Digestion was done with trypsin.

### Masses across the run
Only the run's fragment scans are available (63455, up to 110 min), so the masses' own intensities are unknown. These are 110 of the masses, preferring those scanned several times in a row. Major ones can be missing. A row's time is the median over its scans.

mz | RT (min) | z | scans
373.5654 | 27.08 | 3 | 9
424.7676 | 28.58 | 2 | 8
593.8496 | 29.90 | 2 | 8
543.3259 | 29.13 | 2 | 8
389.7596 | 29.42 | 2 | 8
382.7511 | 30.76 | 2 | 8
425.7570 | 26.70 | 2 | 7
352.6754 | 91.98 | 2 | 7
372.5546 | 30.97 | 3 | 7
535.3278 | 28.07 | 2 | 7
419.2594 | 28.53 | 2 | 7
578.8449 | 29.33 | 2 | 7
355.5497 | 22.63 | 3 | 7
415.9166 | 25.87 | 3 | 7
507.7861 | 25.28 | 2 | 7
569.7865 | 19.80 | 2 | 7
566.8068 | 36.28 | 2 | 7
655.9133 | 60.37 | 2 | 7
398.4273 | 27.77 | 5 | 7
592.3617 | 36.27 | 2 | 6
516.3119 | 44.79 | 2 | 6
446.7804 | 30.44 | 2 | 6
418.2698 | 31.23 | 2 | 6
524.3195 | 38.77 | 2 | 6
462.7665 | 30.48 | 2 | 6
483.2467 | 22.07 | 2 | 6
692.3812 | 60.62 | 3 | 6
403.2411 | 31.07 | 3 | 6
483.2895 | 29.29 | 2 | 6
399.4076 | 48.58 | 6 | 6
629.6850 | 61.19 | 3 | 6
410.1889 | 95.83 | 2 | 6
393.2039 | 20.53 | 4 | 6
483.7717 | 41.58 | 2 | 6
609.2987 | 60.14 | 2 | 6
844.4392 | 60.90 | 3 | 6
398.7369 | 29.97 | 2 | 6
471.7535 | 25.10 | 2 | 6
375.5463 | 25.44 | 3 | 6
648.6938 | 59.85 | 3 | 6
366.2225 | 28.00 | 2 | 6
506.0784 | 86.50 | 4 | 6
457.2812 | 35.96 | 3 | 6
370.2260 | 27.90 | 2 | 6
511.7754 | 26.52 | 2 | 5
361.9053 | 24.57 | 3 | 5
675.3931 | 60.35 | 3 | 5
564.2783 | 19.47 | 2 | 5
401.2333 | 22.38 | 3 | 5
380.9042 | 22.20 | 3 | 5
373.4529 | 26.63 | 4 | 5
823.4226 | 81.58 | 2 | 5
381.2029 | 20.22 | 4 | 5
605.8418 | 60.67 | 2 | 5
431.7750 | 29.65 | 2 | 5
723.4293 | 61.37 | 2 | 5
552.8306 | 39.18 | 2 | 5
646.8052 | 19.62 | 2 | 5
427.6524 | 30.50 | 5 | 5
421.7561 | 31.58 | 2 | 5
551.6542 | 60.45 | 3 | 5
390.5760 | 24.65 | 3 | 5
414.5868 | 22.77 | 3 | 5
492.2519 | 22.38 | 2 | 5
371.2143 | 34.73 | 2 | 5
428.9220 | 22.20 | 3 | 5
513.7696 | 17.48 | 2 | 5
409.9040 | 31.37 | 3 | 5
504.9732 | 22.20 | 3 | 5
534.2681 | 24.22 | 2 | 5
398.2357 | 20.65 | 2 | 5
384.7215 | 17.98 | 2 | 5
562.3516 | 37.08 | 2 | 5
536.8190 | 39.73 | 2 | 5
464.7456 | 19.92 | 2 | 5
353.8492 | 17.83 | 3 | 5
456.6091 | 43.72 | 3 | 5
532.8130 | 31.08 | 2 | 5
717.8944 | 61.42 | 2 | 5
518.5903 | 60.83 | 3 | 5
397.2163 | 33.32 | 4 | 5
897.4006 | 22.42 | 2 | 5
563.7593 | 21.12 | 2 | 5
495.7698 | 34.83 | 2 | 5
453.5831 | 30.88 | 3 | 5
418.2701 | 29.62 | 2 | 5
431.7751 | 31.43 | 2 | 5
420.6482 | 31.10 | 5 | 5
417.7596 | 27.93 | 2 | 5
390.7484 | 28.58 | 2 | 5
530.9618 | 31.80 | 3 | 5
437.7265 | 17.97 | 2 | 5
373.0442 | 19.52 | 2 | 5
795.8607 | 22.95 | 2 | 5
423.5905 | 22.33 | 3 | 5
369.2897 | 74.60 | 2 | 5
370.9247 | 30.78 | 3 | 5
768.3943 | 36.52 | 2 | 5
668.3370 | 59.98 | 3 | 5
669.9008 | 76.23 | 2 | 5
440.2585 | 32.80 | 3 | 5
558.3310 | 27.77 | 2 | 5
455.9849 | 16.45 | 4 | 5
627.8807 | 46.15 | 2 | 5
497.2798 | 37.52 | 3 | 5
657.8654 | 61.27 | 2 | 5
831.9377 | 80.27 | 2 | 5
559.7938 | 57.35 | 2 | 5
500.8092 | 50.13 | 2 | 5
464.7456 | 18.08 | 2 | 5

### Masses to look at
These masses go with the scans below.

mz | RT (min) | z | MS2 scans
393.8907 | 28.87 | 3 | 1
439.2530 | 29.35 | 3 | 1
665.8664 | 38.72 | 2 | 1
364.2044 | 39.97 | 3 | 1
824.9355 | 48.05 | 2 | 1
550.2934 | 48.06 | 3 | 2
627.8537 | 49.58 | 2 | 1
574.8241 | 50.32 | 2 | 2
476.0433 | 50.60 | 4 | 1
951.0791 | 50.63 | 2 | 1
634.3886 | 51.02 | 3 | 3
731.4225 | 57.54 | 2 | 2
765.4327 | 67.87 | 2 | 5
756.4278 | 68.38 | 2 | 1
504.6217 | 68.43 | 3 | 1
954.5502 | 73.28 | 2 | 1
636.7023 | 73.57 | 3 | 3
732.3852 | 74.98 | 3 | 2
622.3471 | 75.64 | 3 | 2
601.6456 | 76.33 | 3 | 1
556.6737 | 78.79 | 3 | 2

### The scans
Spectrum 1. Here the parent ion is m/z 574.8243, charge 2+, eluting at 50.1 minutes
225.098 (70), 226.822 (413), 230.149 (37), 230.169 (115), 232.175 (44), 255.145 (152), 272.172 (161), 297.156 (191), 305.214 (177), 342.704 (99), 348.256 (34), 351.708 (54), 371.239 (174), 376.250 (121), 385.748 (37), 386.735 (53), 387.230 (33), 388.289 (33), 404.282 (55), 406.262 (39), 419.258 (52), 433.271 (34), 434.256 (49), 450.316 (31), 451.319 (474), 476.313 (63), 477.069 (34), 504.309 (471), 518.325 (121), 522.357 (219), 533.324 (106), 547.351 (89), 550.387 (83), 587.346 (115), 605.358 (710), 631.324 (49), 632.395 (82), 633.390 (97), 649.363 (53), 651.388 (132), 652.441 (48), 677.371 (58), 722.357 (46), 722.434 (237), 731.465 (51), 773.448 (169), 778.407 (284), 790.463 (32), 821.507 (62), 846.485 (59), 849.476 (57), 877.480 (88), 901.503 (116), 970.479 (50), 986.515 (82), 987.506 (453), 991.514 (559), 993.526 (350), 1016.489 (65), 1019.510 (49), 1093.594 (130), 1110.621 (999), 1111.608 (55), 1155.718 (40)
Annotation: y2 +PR at 272.17; y3 +V at 371.24; y5 +MQ[Deamidated] at 631.32; b1 +[TMTpro]-N at 419.26; b2 +V at 518.33; b3 +M at 649.36; b4 +Q[Deamidated] at 778.41; b5 +V at 877.48; y2-NH3 at 255.15; a5 at 849.48; tag ion at 305.21
Proposed sequence: [TMTpro]-NVMQ[Deamidated]VPR 55%

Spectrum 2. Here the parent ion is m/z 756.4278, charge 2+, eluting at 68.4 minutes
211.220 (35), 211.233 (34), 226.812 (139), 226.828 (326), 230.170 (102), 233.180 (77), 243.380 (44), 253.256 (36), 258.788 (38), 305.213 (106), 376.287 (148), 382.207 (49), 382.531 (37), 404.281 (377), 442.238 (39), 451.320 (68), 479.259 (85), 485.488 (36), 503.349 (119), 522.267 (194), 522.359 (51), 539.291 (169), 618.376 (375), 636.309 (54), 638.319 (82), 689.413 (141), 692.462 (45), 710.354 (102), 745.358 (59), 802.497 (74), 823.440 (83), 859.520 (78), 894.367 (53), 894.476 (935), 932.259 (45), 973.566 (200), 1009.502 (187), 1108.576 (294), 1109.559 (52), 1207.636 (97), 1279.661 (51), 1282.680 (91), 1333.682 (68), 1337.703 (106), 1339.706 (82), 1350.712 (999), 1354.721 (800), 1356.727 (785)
Annotation: y4 at 442.24; y5 +P at 539.29; y7 +GN at 710.35; y8 +L at 823.44; y9 +A at 894.48; y10 +D at 1009.50; y11 +V at 1108.58; b1 +[TMTpro]-V at 404.28; b2 +V at 503.35; b3 +D at 618.38; b4 +A at 689.41; b5 +L at 802.50; b6 +G at 859.52; b7 +N at 973.57; y5-NH3 at 522.27; y6-NH3 at 636.31; a1 at 376.29; internal-LGNP at 382.21; tag ion at 305.21
Proposed sequence: [TMTpro]-VVDALGNPID[Dehydrated]GR 85%

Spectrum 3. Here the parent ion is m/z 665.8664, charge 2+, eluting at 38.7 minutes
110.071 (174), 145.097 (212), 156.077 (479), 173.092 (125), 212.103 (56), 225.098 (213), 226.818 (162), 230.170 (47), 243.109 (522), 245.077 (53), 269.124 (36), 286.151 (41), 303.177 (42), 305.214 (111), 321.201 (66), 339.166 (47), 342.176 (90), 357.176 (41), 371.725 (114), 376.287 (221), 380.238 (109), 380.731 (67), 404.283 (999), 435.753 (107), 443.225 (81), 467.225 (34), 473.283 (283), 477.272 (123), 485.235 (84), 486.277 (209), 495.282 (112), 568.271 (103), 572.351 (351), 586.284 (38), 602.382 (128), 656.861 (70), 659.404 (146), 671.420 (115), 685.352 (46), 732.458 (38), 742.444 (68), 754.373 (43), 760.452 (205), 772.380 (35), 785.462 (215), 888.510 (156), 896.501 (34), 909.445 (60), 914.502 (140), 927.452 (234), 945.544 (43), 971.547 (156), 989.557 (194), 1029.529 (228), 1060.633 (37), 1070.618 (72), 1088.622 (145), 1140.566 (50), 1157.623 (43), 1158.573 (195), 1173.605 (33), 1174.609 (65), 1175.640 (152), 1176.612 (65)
Annotation: y1 +H at 156.08; y2 +S at 243.11; y3 +V at 342.18; y4 +T at 443.23; y9 at 927.45; b1 +[TMTpro]-V at 404.28; b3 +PT at 602.38; b4 +G at 659.40; b5 +T at 760.45; b6 +Q at 888.51; b7 +T at 989.56; b8 +V at 1088.62; y2-H2O at 225.10; y9-H2O at 909.45; b5-H2O at 742.44; b7-H2O at 971.55; b8-H2O at 1070.62; a1 at 376.29; a5 at 732.46; a8 at 1060.63; precursor-H2O++ at 656.86; internal-PTGT at 357.18; internal-PTGTQ at 485.24; internal-PTGTQT at 586.28; imm(H) at 110.07; tag ion at 305.21
Proposed sequence: [TMTpro]-VPTGTQTVSH 99%

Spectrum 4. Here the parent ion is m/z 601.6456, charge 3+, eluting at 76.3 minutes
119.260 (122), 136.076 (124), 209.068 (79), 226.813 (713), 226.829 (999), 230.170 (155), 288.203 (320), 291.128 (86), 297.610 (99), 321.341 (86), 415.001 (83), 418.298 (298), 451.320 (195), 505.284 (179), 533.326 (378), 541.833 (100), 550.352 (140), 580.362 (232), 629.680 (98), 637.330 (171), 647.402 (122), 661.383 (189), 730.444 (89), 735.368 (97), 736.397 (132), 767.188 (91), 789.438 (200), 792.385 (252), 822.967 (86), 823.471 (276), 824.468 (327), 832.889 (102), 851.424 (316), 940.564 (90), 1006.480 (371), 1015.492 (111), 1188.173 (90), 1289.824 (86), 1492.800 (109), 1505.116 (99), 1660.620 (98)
Annotation: y2 +IR at 288.20; y5 +FSD at 637.33; y6 +V at 736.40; y7 +D at 851.42; b1 +[TMTpro]-I at 418.30; b2 +D at 533.33; b3 +Q at 661.38; b4 +Q at 789.44; imm(Y) at 136.08
Proposed sequence: [TMTpro]-IDQQYDVFSDIR 99%

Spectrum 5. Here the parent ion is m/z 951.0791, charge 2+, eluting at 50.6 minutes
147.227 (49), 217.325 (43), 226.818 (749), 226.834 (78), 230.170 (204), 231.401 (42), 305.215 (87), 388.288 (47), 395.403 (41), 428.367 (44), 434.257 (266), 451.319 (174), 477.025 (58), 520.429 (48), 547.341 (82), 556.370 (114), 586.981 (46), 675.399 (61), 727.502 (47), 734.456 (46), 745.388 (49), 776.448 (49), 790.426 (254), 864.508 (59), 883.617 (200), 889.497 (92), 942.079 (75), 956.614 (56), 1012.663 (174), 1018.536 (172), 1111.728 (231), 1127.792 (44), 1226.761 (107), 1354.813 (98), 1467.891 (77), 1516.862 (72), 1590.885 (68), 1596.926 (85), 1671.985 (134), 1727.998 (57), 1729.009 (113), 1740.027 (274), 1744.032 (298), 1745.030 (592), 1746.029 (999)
Annotation: y1 +K[TMTpro] at 451.32; y2 +K[TMTpro] at 883.62; y3 +E at 1012.66; y4 +V at 1111.73; y4++ at 556.37; y5 +D at 1226.76; y6 +Q at 1354.81; y7 +I at 1467.89; y7++ at 734.46; b1 +[TMTpro]-E at 434.26; b2 +I at 547.34; b3 +Q at 675.40; b4 +D at 790.43; b5 +V at 889.50; b6 +E at 1018.54; precursor-H2O++ at 942.08; internal-DVEK[TMTpro] at 776.45; tag ion at 305.22
Proposed sequence: [TMTpro]-EIQDVEK[TMTpro]K[TMTpro] 99%

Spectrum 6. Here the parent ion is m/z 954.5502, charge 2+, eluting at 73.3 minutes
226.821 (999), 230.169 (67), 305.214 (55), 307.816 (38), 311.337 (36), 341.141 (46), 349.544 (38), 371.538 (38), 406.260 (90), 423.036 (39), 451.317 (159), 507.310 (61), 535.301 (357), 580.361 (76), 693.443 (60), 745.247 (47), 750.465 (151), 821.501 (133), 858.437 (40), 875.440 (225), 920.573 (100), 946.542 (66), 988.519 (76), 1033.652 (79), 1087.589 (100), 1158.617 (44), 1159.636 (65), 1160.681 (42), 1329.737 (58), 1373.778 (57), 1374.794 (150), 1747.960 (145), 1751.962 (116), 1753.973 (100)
Annotation: y1 +K[TMTpro] at 451.32; y2 +E at 580.36; y3 +L at 693.44; y4 +G at 750.47; y5 +A at 821.50; y6 +V at 920.57; y7 +I at 1033.65; y10 +PQD at 1373.78; b1 +[TMTpro]-T at 406.26; b2 +E at 535.30; b5 +PQD at 875.44; b6 +I at 988.52; b7 +V at 1087.59; b8 +A at 1158.62; a2 at 507.31; internal-PQD at 341.14; tag ion at 305.21
Proposed sequence: [TMTpro]-TEPQDIVAGLEK[TMTpro] 99%

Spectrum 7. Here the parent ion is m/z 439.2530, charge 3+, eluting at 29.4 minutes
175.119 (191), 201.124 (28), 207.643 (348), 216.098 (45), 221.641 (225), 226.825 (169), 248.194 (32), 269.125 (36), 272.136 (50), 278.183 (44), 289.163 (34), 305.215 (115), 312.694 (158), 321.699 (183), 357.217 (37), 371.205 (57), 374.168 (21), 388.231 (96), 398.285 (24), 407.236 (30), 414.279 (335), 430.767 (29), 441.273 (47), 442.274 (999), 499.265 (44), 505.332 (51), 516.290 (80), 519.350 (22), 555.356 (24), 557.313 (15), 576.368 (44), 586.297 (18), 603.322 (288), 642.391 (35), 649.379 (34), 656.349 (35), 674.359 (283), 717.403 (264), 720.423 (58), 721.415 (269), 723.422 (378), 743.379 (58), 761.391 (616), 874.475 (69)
Annotation: y1 +R at 175.12; y2 +N at 289.16; y3 +V at 388.23; y4 +Q at 516.29; y5 +S at 603.32; y6 +A at 674.36; y7 +S at 761.39; y8 +I at 874.48; b1 +[TMTpro]-H at 442.27; b1++ at 221.64; b2 +I at 555.36; b2++ at 278.18; b3 +S at 642.39; b3++ at 321.70; b4++ +A at 357.22; y2-NH3 at 272.14; y3-NH3 at 371.21; y4-NH3 at 499.27; y5-NH3 at 586.30; y6-H2O at 656.35; y7-H2O at 743.38; b3-H2O++ at 312.69; a1 at 414.28; internal-IS at 201.12; internal-SQ at 216.10; internal-SASQ at 374.17; tag ion at 305.22
Proposed sequence: [TMTpro]-HISASQVNR 99%

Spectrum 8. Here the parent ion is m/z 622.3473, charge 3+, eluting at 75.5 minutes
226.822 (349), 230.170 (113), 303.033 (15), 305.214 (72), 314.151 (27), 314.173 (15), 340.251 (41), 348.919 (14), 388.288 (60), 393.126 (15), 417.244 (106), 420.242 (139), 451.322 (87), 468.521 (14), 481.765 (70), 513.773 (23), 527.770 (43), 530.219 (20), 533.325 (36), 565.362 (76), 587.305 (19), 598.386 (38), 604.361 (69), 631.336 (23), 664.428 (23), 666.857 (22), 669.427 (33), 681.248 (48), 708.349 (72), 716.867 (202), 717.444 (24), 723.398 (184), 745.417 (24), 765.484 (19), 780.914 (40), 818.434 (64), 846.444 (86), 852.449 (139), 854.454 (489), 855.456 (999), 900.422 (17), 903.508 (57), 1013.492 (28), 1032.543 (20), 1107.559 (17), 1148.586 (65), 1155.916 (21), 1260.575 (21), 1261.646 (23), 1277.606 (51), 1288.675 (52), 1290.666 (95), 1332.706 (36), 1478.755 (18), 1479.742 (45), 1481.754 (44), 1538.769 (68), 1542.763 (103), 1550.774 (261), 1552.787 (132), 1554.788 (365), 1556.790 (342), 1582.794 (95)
Annotation: y1 +K[TMTpro] at 451.32; y2 +F at 598.39; y8++ at 631.34; y9 +A at 1332.71; y9++ at 666.86; y10++ +L at 723.40; b1 +[TMTpro]-D at 420.24; b2 +L at 533.33; b3 +A at 604.36; b8-H2O at 1148.59; tag ion at 305.21
Proposed sequence: [TMTpro]-DLAPNTSYTFK[TMTpro] 90%

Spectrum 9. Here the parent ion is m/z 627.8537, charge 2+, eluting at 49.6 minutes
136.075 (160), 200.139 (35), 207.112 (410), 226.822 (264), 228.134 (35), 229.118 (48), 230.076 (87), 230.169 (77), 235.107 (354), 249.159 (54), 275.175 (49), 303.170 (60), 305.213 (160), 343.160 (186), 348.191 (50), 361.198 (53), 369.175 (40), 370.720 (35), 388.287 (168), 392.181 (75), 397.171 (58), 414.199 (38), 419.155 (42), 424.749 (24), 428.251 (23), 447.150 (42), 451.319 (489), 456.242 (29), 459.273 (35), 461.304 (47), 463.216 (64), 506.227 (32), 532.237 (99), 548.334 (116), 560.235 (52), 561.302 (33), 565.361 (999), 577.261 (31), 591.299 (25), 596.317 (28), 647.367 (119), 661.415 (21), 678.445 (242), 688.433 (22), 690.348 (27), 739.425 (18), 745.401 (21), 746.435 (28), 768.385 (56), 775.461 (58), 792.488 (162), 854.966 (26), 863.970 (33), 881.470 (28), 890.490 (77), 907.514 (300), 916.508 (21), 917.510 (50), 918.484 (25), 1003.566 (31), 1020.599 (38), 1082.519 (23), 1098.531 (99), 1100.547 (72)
Annotation: y1 +K[TMTpro] at 451.32; y2 +N at 565.36; y3 +L at 678.45; y4 +N at 792.49; y5 +D at 907.51; y6 +I at 1020.60; b2 +AY at 235.11; b3 +I at 348.19; b4 +D at 463.22; b5 +N at 577.26; b6 +L at 690.35; y2-NH3 at 548.33; y3-NH3 at 661.42; y4-NH3 at 775.46; y5-NH3 at 890.49; y6-NH3 at 1003.57; b5-NH3 at 560.24; a2 at 207.11; internal-NL-CO at 200.14; internal-NL at 228.13; internal-ID at 229.12; internal-DN at 230.08; internal-IDN at 343.16; internal-YID at 392.18; internal-IDNL at 456.24; internal-YIDN at 506.23; imm(Y) at 136.08; tag ion at 305.21
Proposed sequence: AYIDNLNK[TMTpro] 50%; or AYLDNLNK[TMTpro] 50%
The sequence fits with Ile and with Leu.

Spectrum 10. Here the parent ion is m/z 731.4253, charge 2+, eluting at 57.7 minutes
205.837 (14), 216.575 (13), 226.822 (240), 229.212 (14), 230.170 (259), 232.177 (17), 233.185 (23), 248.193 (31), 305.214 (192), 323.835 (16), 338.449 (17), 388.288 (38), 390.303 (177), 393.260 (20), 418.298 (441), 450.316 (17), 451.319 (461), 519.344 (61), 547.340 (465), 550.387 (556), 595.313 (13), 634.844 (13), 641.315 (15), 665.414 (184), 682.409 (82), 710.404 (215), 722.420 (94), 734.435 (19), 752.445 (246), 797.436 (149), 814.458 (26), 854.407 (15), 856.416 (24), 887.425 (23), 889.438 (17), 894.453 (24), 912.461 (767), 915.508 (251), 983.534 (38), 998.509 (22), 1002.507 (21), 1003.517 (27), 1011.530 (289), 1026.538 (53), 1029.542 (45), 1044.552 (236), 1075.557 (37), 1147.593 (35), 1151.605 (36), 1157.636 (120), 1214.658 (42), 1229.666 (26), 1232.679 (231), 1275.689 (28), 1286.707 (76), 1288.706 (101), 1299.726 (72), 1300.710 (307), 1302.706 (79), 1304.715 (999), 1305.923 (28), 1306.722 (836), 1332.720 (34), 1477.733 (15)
Annotation: y1 +K[TMTpro] at 451.32; y2 +V at 550.39; y3 +D at 665.41; y4 +S at 752.45; y5 +Y at 915.51; y6 +E at 1044.55; b1 +[TMTpro]-L at 418.30; b2 +E at 547.34; b3 +Y at 710.40; b4 +S at 797.44; b5 +D at 912.46; b6 +V at 1011.53; y4-H2O at 734.44; y6-H2O at 1026.54; b5-H2O at 894.45; a1 at 390.30; a2 at 519.34; a3 at 682.41; a6 at 983.53; precursor-H2O++ at 722.42; tag ion at 305.21
Proposed sequence: [TMTpro]-LEYSDVK[TMTpro] 99%

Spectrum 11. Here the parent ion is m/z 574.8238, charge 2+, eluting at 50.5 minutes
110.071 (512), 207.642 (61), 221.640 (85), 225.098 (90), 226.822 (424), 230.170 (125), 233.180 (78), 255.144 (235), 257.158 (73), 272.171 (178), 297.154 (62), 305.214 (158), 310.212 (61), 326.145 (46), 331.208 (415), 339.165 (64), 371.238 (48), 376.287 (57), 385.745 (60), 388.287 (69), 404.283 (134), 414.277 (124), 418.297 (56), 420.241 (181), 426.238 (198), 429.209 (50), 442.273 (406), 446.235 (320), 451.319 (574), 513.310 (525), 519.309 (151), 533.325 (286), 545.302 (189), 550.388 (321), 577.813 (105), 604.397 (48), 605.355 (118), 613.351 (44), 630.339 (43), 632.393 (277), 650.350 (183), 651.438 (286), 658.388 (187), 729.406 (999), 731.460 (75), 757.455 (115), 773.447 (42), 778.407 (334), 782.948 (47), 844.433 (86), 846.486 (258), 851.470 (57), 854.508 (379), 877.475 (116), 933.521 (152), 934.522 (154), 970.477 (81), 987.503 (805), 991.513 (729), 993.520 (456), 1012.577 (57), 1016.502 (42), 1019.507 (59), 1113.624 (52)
Annotation: y2 +PR at 272.17; y3 +V at 371.24; y5 +MQ at 630.34; y6 +V at 729.41; b1 +[TMTpro]-N[Deamidated] at 420.24; b2 +V at 519.31; b3 +M at 650.35; b4 +Q at 778.41; b5 +V at 877.48; y2-NH3 at 255.14; tag ion at 305.21
Proposed sequence: [TMTpro]-N[Deamidated]VMQVPR 95%

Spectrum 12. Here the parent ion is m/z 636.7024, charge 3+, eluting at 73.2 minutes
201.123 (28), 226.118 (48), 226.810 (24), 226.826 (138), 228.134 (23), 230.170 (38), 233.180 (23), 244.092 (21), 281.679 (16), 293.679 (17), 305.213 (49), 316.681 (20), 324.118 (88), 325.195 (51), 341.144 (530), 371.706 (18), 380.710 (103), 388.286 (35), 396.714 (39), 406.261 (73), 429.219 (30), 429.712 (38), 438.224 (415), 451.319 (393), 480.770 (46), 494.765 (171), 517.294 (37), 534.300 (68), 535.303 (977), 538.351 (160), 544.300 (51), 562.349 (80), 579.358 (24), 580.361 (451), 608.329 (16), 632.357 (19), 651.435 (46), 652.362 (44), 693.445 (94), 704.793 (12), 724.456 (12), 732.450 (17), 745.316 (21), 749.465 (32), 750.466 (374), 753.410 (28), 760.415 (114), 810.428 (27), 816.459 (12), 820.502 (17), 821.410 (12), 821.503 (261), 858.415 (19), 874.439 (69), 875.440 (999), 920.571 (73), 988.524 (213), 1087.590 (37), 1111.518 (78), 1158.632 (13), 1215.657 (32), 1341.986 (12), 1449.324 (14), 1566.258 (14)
The same neutral mass as scan 6, at another charge and at about the same time. Shared peaks include scan 6's b7, b8, y1, y2, y3, y4, y5 and y6.
Annotation: y1 +K[TMTpro] at 451.32; y2 +E at 580.36; y3 +L at 693.45; y4 +G at 750.47; y5 +A at 821.50; y6 +V at 920.57; b1 +[TMTpro]-T at 406.26; b2 +E at 535.30; b3 +P at 632.36; b4 +Q at 760.42; b5 +D at 875.44; b6 +I at 988.52; b7 +V at 1087.59; b8 +A at 1158.63; b9 +G at 1215.66; y2-H2O at 562.35; y2-H2O++ at 281.68; y4-H2O at 732.45; b2-H2O at 517.29; b5-NH3 at 858.42; internal-PQ at 226.12; internal-VAG at 228.13; internal-QD at 244.09; internal-PQD at 341.14; tag ion at 305.21
Proposed sequence: [TMTpro]-TEPQDIVAGLEK[TMTpro] 99%

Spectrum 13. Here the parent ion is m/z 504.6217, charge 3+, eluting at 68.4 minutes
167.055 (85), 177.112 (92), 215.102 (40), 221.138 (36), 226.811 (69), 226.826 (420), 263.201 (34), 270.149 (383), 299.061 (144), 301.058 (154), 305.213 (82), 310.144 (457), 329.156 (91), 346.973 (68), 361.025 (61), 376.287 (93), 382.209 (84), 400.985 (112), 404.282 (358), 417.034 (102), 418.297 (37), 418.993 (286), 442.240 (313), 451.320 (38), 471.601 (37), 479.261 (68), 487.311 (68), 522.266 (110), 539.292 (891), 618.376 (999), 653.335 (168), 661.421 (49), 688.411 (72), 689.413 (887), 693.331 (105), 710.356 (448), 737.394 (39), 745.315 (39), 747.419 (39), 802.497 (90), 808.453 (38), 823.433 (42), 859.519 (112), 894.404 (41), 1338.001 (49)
Same neutral mass as scan 2, in a different charge state and at about the same time. Recurring here: scan 2's b3, b4, b5, b6, y4, y5, y7 and y8.
Annotation: y3 +D[Dehydrated]GR at 329.16; y4 +I at 442.24; y5 +P at 539.29; y5++ at 270.15; y6 +N at 653.34; y7 +G at 710.36; y8 +L at 823.43; b1 +[TMTpro]-V at 404.28; b3 +VD at 618.38; b4 +A at 689.41; b5 +L at 802.50; b6 +G at 859.52; y5-NH3 at 522.27; y7-NH3 at 693.33; a1 at 376.29; a4 at 661.42; internal-VD at 215.10; internal-LGNP at 382.21; tag ion at 305.21
Proposed sequence: [TMTpro]-VVDALGNPID[Dehydrated]GR 85%

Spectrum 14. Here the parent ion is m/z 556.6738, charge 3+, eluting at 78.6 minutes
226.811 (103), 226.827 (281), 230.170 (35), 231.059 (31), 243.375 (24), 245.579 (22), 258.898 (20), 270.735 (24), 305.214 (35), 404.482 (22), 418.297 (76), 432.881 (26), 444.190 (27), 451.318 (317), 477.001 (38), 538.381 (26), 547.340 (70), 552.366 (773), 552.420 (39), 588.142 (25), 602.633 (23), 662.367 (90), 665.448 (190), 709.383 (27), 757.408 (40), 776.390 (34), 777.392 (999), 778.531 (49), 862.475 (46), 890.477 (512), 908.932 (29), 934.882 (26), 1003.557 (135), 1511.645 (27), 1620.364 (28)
Annotation: y1 +K[TMTpro] at 451.32; y2 +T at 552.37; y3 +I at 665.45; y4 +L at 778.53; b1 +[TMTpro]-L at 418.30; b2 +E at 547.34; b3 +D at 662.37; b4 +D at 777.39; b5 +I at 890.48; b6 +L at 1003.56; internal-DD at 231.06; tag ion at 305.21
Proposed sequence: [TMTpro]-LEDDILITK[TMTpro] 99%

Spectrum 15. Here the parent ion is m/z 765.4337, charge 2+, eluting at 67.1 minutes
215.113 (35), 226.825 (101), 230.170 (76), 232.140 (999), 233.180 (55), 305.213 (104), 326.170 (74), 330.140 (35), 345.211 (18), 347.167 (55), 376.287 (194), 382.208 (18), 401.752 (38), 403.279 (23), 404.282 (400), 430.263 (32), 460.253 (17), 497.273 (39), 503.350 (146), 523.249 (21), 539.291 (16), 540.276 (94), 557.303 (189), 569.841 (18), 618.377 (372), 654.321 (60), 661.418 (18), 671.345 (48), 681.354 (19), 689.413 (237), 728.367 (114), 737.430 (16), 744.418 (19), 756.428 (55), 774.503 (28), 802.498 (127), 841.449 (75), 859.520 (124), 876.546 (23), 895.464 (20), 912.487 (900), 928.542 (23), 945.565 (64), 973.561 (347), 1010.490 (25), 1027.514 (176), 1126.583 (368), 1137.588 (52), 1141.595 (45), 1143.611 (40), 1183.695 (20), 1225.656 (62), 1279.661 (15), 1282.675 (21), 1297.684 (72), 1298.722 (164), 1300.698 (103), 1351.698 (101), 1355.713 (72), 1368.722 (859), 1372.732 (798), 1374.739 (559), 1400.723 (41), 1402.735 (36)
Against scan 13, the neutral mass is about 18.01 Da heavier. Shared peaks include that scan's b1, b3, b4, b5 and b6. Shifted by that mass: scan 13's y3 to 347.17, y4 to 460.25, y5 to 557.30, y6 to 671.35, y7 to 728.37.
Annotation: y2 +GR at 232.14; y3 +D at 347.17; y4 +I at 460.25; y5 +P at 557.30; y6 +N at 671.35; y7 +G at 728.37; y8 +L at 841.45; y9 +A at 912.49; y10 +D at 1027.51; y11 +V at 1126.58; b1 +[TMTpro]-V at 404.28; b2 +V at 503.35; b3 +D at 618.38; b4 +A at 689.41; b5 +L at 802.50; b6 +G at 859.52; b7 +N at 973.56; b9 +PI at 1183.70; b10 +D at 1298.72; y2-NH3 at 215.11; y3-NH3 at 330.14; y5-H2O at 539.29; y5-NH3 at 540.28; y6-NH3 at 654.32; y9-NH3 at 895.46; y10-NH3 at 1010.49; a1 at 376.29; a4 at 661.42; a5 at 774.50; a7 at 945.57; precursor-H2O++ at 756.43; internal-PID at 326.17; internal-LGNP at 382.21; tag ion at 305.21
Proposed sequence: [TMTpro]-VVDALGNPIDGR 99%

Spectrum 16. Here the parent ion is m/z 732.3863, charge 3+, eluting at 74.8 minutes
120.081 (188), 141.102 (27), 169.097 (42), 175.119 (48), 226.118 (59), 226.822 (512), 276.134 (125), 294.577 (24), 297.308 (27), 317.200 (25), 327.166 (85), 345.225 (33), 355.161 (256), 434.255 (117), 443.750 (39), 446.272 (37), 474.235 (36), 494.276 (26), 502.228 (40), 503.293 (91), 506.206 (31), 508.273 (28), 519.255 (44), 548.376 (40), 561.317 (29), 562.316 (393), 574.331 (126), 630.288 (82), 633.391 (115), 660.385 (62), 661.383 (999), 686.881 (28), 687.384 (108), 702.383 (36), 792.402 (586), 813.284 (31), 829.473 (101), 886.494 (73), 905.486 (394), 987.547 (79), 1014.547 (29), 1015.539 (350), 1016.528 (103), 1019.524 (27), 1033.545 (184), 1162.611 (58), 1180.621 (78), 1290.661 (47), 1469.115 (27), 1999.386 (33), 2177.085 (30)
Annotation: y1 +R at 175.12; y3 +GI at 345.23; y4 +T at 446.27; y5 +G at 503.29; y6 +A at 574.33; y8 +MS at 792.40; y9 +I at 905.49; y10 +Q at 1033.55; y11 +F at 1180.62; b1 +[TMTpro]-E at 434.26; b2 +Q at 562.32; b3 +V at 661.38; b5 +PA at 829.47; b6 +G at 886.49; b7 +E at 1015.54; b8 +F at 1162.61; b9 +Q at 1290.66; y10-NH3 at 1016.53; y10-H2O++ at 508.27; a3 at 633.39; a7 at 987.55; internal-PA-CO at 141.10; internal-PA at 169.10; internal-PAG at 226.12; internal-FQ at 276.13; internal-PAGE at 355.16; internal-PAGEF at 502.23; internal-PAGEFQ at 630.29; imm(F) at 120.08
Proposed sequence: [TMTpro]-EQVPAGEFQIMSAGTGIR 99%

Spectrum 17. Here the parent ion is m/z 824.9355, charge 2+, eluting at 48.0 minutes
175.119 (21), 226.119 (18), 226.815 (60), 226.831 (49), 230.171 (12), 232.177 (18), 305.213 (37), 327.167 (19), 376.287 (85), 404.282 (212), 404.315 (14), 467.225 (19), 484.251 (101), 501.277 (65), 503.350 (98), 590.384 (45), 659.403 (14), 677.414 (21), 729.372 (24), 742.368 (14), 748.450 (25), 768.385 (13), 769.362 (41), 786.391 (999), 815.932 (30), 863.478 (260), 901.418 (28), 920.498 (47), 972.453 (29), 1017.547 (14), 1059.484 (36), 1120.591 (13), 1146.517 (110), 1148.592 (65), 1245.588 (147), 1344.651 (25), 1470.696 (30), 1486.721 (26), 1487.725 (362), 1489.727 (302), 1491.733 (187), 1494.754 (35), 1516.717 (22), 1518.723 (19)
Annotation: y1 +R at 175.12; y4 +PQT at 501.28; y6 +PM at 729.37; y7 +G at 786.39; y8 +D at 901.42; y9 +A at 972.45; y10 +S at 1059.48; y11 +S at 1146.52; y12 +V at 1245.59; b1 +[TMTpro]-V at 404.28; b2 +V at 503.35; b3 +S at 590.38; b4 +S at 677.41; b5 +A at 748.45; b6 +D at 863.48; b7 +G at 920.50; b8 +P at 1017.55; b9 +M at 1148.59; y4-NH3 at 484.25; y7-H2O at 768.39; y7-NH3 at 769.36; b4-H2O at 659.40; a1 at 376.29; a9 at 1120.59; precursor-H2O++ at 815.93; internal-PQ at 226.12; internal-PQT at 327.17; tag ion at 305.21
Proposed sequence: [TMTpro]-VVSSADGPMPQTR 99%

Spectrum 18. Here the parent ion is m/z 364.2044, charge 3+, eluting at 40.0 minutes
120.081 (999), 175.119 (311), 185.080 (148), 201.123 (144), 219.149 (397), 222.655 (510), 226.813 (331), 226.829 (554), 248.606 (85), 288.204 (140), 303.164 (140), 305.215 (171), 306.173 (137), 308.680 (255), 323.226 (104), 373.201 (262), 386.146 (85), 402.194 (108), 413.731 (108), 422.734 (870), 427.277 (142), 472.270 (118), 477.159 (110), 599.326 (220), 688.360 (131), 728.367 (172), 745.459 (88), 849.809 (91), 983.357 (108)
Annotation: no assignments
Proposed sequence: no peptide assigned

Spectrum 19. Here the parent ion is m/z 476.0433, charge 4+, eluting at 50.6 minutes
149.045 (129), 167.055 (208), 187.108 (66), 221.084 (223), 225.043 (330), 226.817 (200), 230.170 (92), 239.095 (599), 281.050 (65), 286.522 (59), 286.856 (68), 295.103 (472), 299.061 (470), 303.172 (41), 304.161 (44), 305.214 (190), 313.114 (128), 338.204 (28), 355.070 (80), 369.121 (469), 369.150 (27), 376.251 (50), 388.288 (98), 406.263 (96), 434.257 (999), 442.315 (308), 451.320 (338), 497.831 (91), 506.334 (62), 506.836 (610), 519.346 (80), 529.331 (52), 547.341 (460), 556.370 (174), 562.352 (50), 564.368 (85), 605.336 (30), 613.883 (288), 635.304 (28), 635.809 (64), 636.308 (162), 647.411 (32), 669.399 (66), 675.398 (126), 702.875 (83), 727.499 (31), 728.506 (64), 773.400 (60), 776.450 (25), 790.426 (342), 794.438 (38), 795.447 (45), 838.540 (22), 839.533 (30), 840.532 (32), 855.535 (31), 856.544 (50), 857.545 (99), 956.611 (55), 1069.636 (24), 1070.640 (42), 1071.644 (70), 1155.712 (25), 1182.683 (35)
The same neutral mass as scan 5, in a different charge state and at about the same time. The peaks in common include that scan's b1, b2, b3, b4, y1 and y4++.
Annotation: y1 +K[TMTpro] at 451.32; y2++ +K[TMTpro] at 442.32; y3++ +E at 506.84; y4++ +V at 556.37; y5++ +D at 613.88; b1 +[TMTpro]-E at 434.26; b2 +I at 547.34; b3 +Q at 675.40; b4 +D at 790.43; y3-H2O++ at 497.83; y6-NH3++ at 669.40; b2-H2O at 529.33; b4-NH3 at 773.40; a1 at 406.26; a2 at 519.35; a3 at 647.41; internal-EK[TMTpro] at 562.35; internal-DVEK[TMTpro] at 776.45; tag ion at 305.21
Proposed sequence: [TMTpro]-EIQDVEK[TMTpro]K[TMTpro] 99%

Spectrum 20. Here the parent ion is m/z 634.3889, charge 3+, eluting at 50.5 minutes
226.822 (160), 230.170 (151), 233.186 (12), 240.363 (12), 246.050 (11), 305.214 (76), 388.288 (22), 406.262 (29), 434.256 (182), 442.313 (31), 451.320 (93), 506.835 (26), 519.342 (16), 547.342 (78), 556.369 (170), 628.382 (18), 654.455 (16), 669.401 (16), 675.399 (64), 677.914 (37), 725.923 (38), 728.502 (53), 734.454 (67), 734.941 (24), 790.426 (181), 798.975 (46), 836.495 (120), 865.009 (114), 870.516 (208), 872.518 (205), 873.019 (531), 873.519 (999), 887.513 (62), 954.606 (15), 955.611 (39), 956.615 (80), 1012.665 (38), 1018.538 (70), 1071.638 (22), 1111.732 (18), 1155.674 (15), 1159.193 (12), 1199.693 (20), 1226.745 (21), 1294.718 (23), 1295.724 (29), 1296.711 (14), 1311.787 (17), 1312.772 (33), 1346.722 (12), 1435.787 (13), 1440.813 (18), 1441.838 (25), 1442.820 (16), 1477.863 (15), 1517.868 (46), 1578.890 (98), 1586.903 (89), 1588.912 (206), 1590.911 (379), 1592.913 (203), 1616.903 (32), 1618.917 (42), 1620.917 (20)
Same neutral mass as scan 19, in a different charge state and at about the same time. Shared peaks include that scan's b1, b2, b3, b4, y1, y2++, y3++ and y4++.
Annotation: y1 +K[TMTpro] at 451.32; y2++ +K[TMTpro] at 442.31; y3 +E at 1012.67; y3++ at 506.84; y4 +V at 1111.73; y4++ at 556.37; y6++ +QD at 677.91; y7++ +I at 734.45; b1 +[TMTpro]-E at 434.26; b2 +I at 547.34; b3 +Q at 675.40; b4 +D at 790.43; b6 +VE at 1018.54; b7++ +K[TMTpro] at 725.92; y6-NH3++ at 669.40; a1 at 406.26; a2 at 519.34; precursor-H2O+++ at 628.38; tag ion at 305.21
Proposed sequence: [TMTpro]-EIQDVEK[TMTpro]K[TMTpro] 99%

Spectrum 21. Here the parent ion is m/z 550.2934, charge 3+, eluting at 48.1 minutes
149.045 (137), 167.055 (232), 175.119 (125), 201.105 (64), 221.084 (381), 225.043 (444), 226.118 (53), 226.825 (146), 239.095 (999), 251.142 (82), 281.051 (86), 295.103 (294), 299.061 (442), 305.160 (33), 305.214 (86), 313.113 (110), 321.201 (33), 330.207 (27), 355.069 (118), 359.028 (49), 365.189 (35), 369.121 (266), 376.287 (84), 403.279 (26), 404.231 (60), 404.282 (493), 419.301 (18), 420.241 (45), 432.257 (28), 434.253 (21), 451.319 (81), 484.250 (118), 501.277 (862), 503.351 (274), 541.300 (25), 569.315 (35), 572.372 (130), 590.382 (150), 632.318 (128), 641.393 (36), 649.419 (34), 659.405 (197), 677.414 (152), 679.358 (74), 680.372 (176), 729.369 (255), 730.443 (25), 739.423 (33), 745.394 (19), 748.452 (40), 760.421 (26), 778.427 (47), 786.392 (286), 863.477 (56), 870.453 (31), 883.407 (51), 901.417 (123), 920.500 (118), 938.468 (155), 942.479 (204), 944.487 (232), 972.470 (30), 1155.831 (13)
Same neutral mass as scan 17, at another charge and at about the same time. Recurring here: that scan's b5, b6, b7, y1, y4, y6, y7 and y8.
Annotation: y1 +R at 175.12; y4 +PQT at 501.28; y4++ at 251.14; y5 +M at 632.32; y6 +P at 729.37; y6++ at 365.19; y7 +G at 786.39; y8 +D at 901.42; b1 +[TMTpro]-V at 404.28; b2 +V at 503.35; b3 +S at 590.38; b4 +S at 677.41; b5 +A at 748.45; b6 +D at 863.48; b7 +G at 920.50; y4-NH3 at 484.25; y8-H2O at 883.41; b3-H2O at 572.37; b4-H2O at 659.41; b5-H2O at 730.44; a1 at 376.29; a4 at 649.42; internal-PQ at 226.12; tag ion at 305.21
Proposed sequence: [TMTpro]-VVSSADGPMPQTR 99%

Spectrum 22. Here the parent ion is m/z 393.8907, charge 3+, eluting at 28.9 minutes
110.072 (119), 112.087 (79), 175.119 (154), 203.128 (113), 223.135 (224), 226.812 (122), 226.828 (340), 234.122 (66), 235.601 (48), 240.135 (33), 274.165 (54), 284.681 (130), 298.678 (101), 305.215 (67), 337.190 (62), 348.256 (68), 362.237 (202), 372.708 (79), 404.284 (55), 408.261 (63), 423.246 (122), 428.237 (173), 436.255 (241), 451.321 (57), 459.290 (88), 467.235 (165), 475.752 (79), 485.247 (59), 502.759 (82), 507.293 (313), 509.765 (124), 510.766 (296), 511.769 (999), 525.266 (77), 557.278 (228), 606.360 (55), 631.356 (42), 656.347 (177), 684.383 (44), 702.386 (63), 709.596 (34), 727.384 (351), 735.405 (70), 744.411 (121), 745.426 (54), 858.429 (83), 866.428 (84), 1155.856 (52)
Annotation: y1 +R at 175.12; y3++ +NR at 223.14; y5++ +VQ[Deamidated] at 337.19; y6 +A at 744.41; y6++ at 372.71; b1 +[TMTpro]-M at 436.26; b2 +A at 507.29; b3 +V at 606.36; b4 +Q[Deamidated] at 735.41; y3-NH3 at 428.24; y4-NH3 at 557.28; y5-NH3 at 656.35; y6-NH3 at 727.38; a1 at 408.26; imm(R-NH3) at 112.09; tag ion at 305.22
Proposed sequence: [TMTpro]-MAVQ[Deamidated]NRR 98%

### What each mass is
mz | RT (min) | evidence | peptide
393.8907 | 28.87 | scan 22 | [TMTpro]-MAVQ[Deamidated]NRR
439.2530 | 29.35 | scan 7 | [TMTpro]-HISASQVNR
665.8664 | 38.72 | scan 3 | [TMTpro]-VPTGTQTVSH
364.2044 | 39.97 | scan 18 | unassigned
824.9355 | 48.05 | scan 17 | [TMTpro]-VVSSADGPMPQTR
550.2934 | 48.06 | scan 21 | [TMTpro]-VVSSADGPMPQTR
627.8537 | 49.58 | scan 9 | AYIDNLNK[TMTpro] (I or L uncertain)
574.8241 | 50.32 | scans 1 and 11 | [TMTpro]-N[Deamidated]VMQVPR
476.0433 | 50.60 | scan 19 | [TMTpro]-EIQDVEK[TMTpro]K[TMTpro]
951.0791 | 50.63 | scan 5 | [TMTpro]-EIQDVEK[TMTpro]K[TMTpro]
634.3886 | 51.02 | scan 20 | [TMTpro]-EIQDVEK[TMTpro]K[TMTpro]
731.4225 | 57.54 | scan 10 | [TMTpro]-LEYSDVK[TMTpro]
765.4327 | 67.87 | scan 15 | [TMTpro]-VVDALGNPIDGR
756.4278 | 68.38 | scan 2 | [TMTpro]-VVDALGNPID[Dehydrated]GR
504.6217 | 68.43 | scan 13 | [TMTpro]-VVDALGNPID[Dehydrated]GR
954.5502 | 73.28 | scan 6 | [TMTpro]-TEPQDIVAGLEK[TMTpro]
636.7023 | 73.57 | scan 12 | [TMTpro]-TEPQDIVAGLEK[TMTpro]
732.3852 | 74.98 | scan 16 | [TMTpro]-EQVPAGEFQIMSAGTGIR
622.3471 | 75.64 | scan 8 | [TMTpro]-DLAPNTSYTFK[TMTpro]
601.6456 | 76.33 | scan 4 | [TMTpro]-IDQQYDVFSDIR
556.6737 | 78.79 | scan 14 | [TMTpro]-LEDDILITK[TMTpro]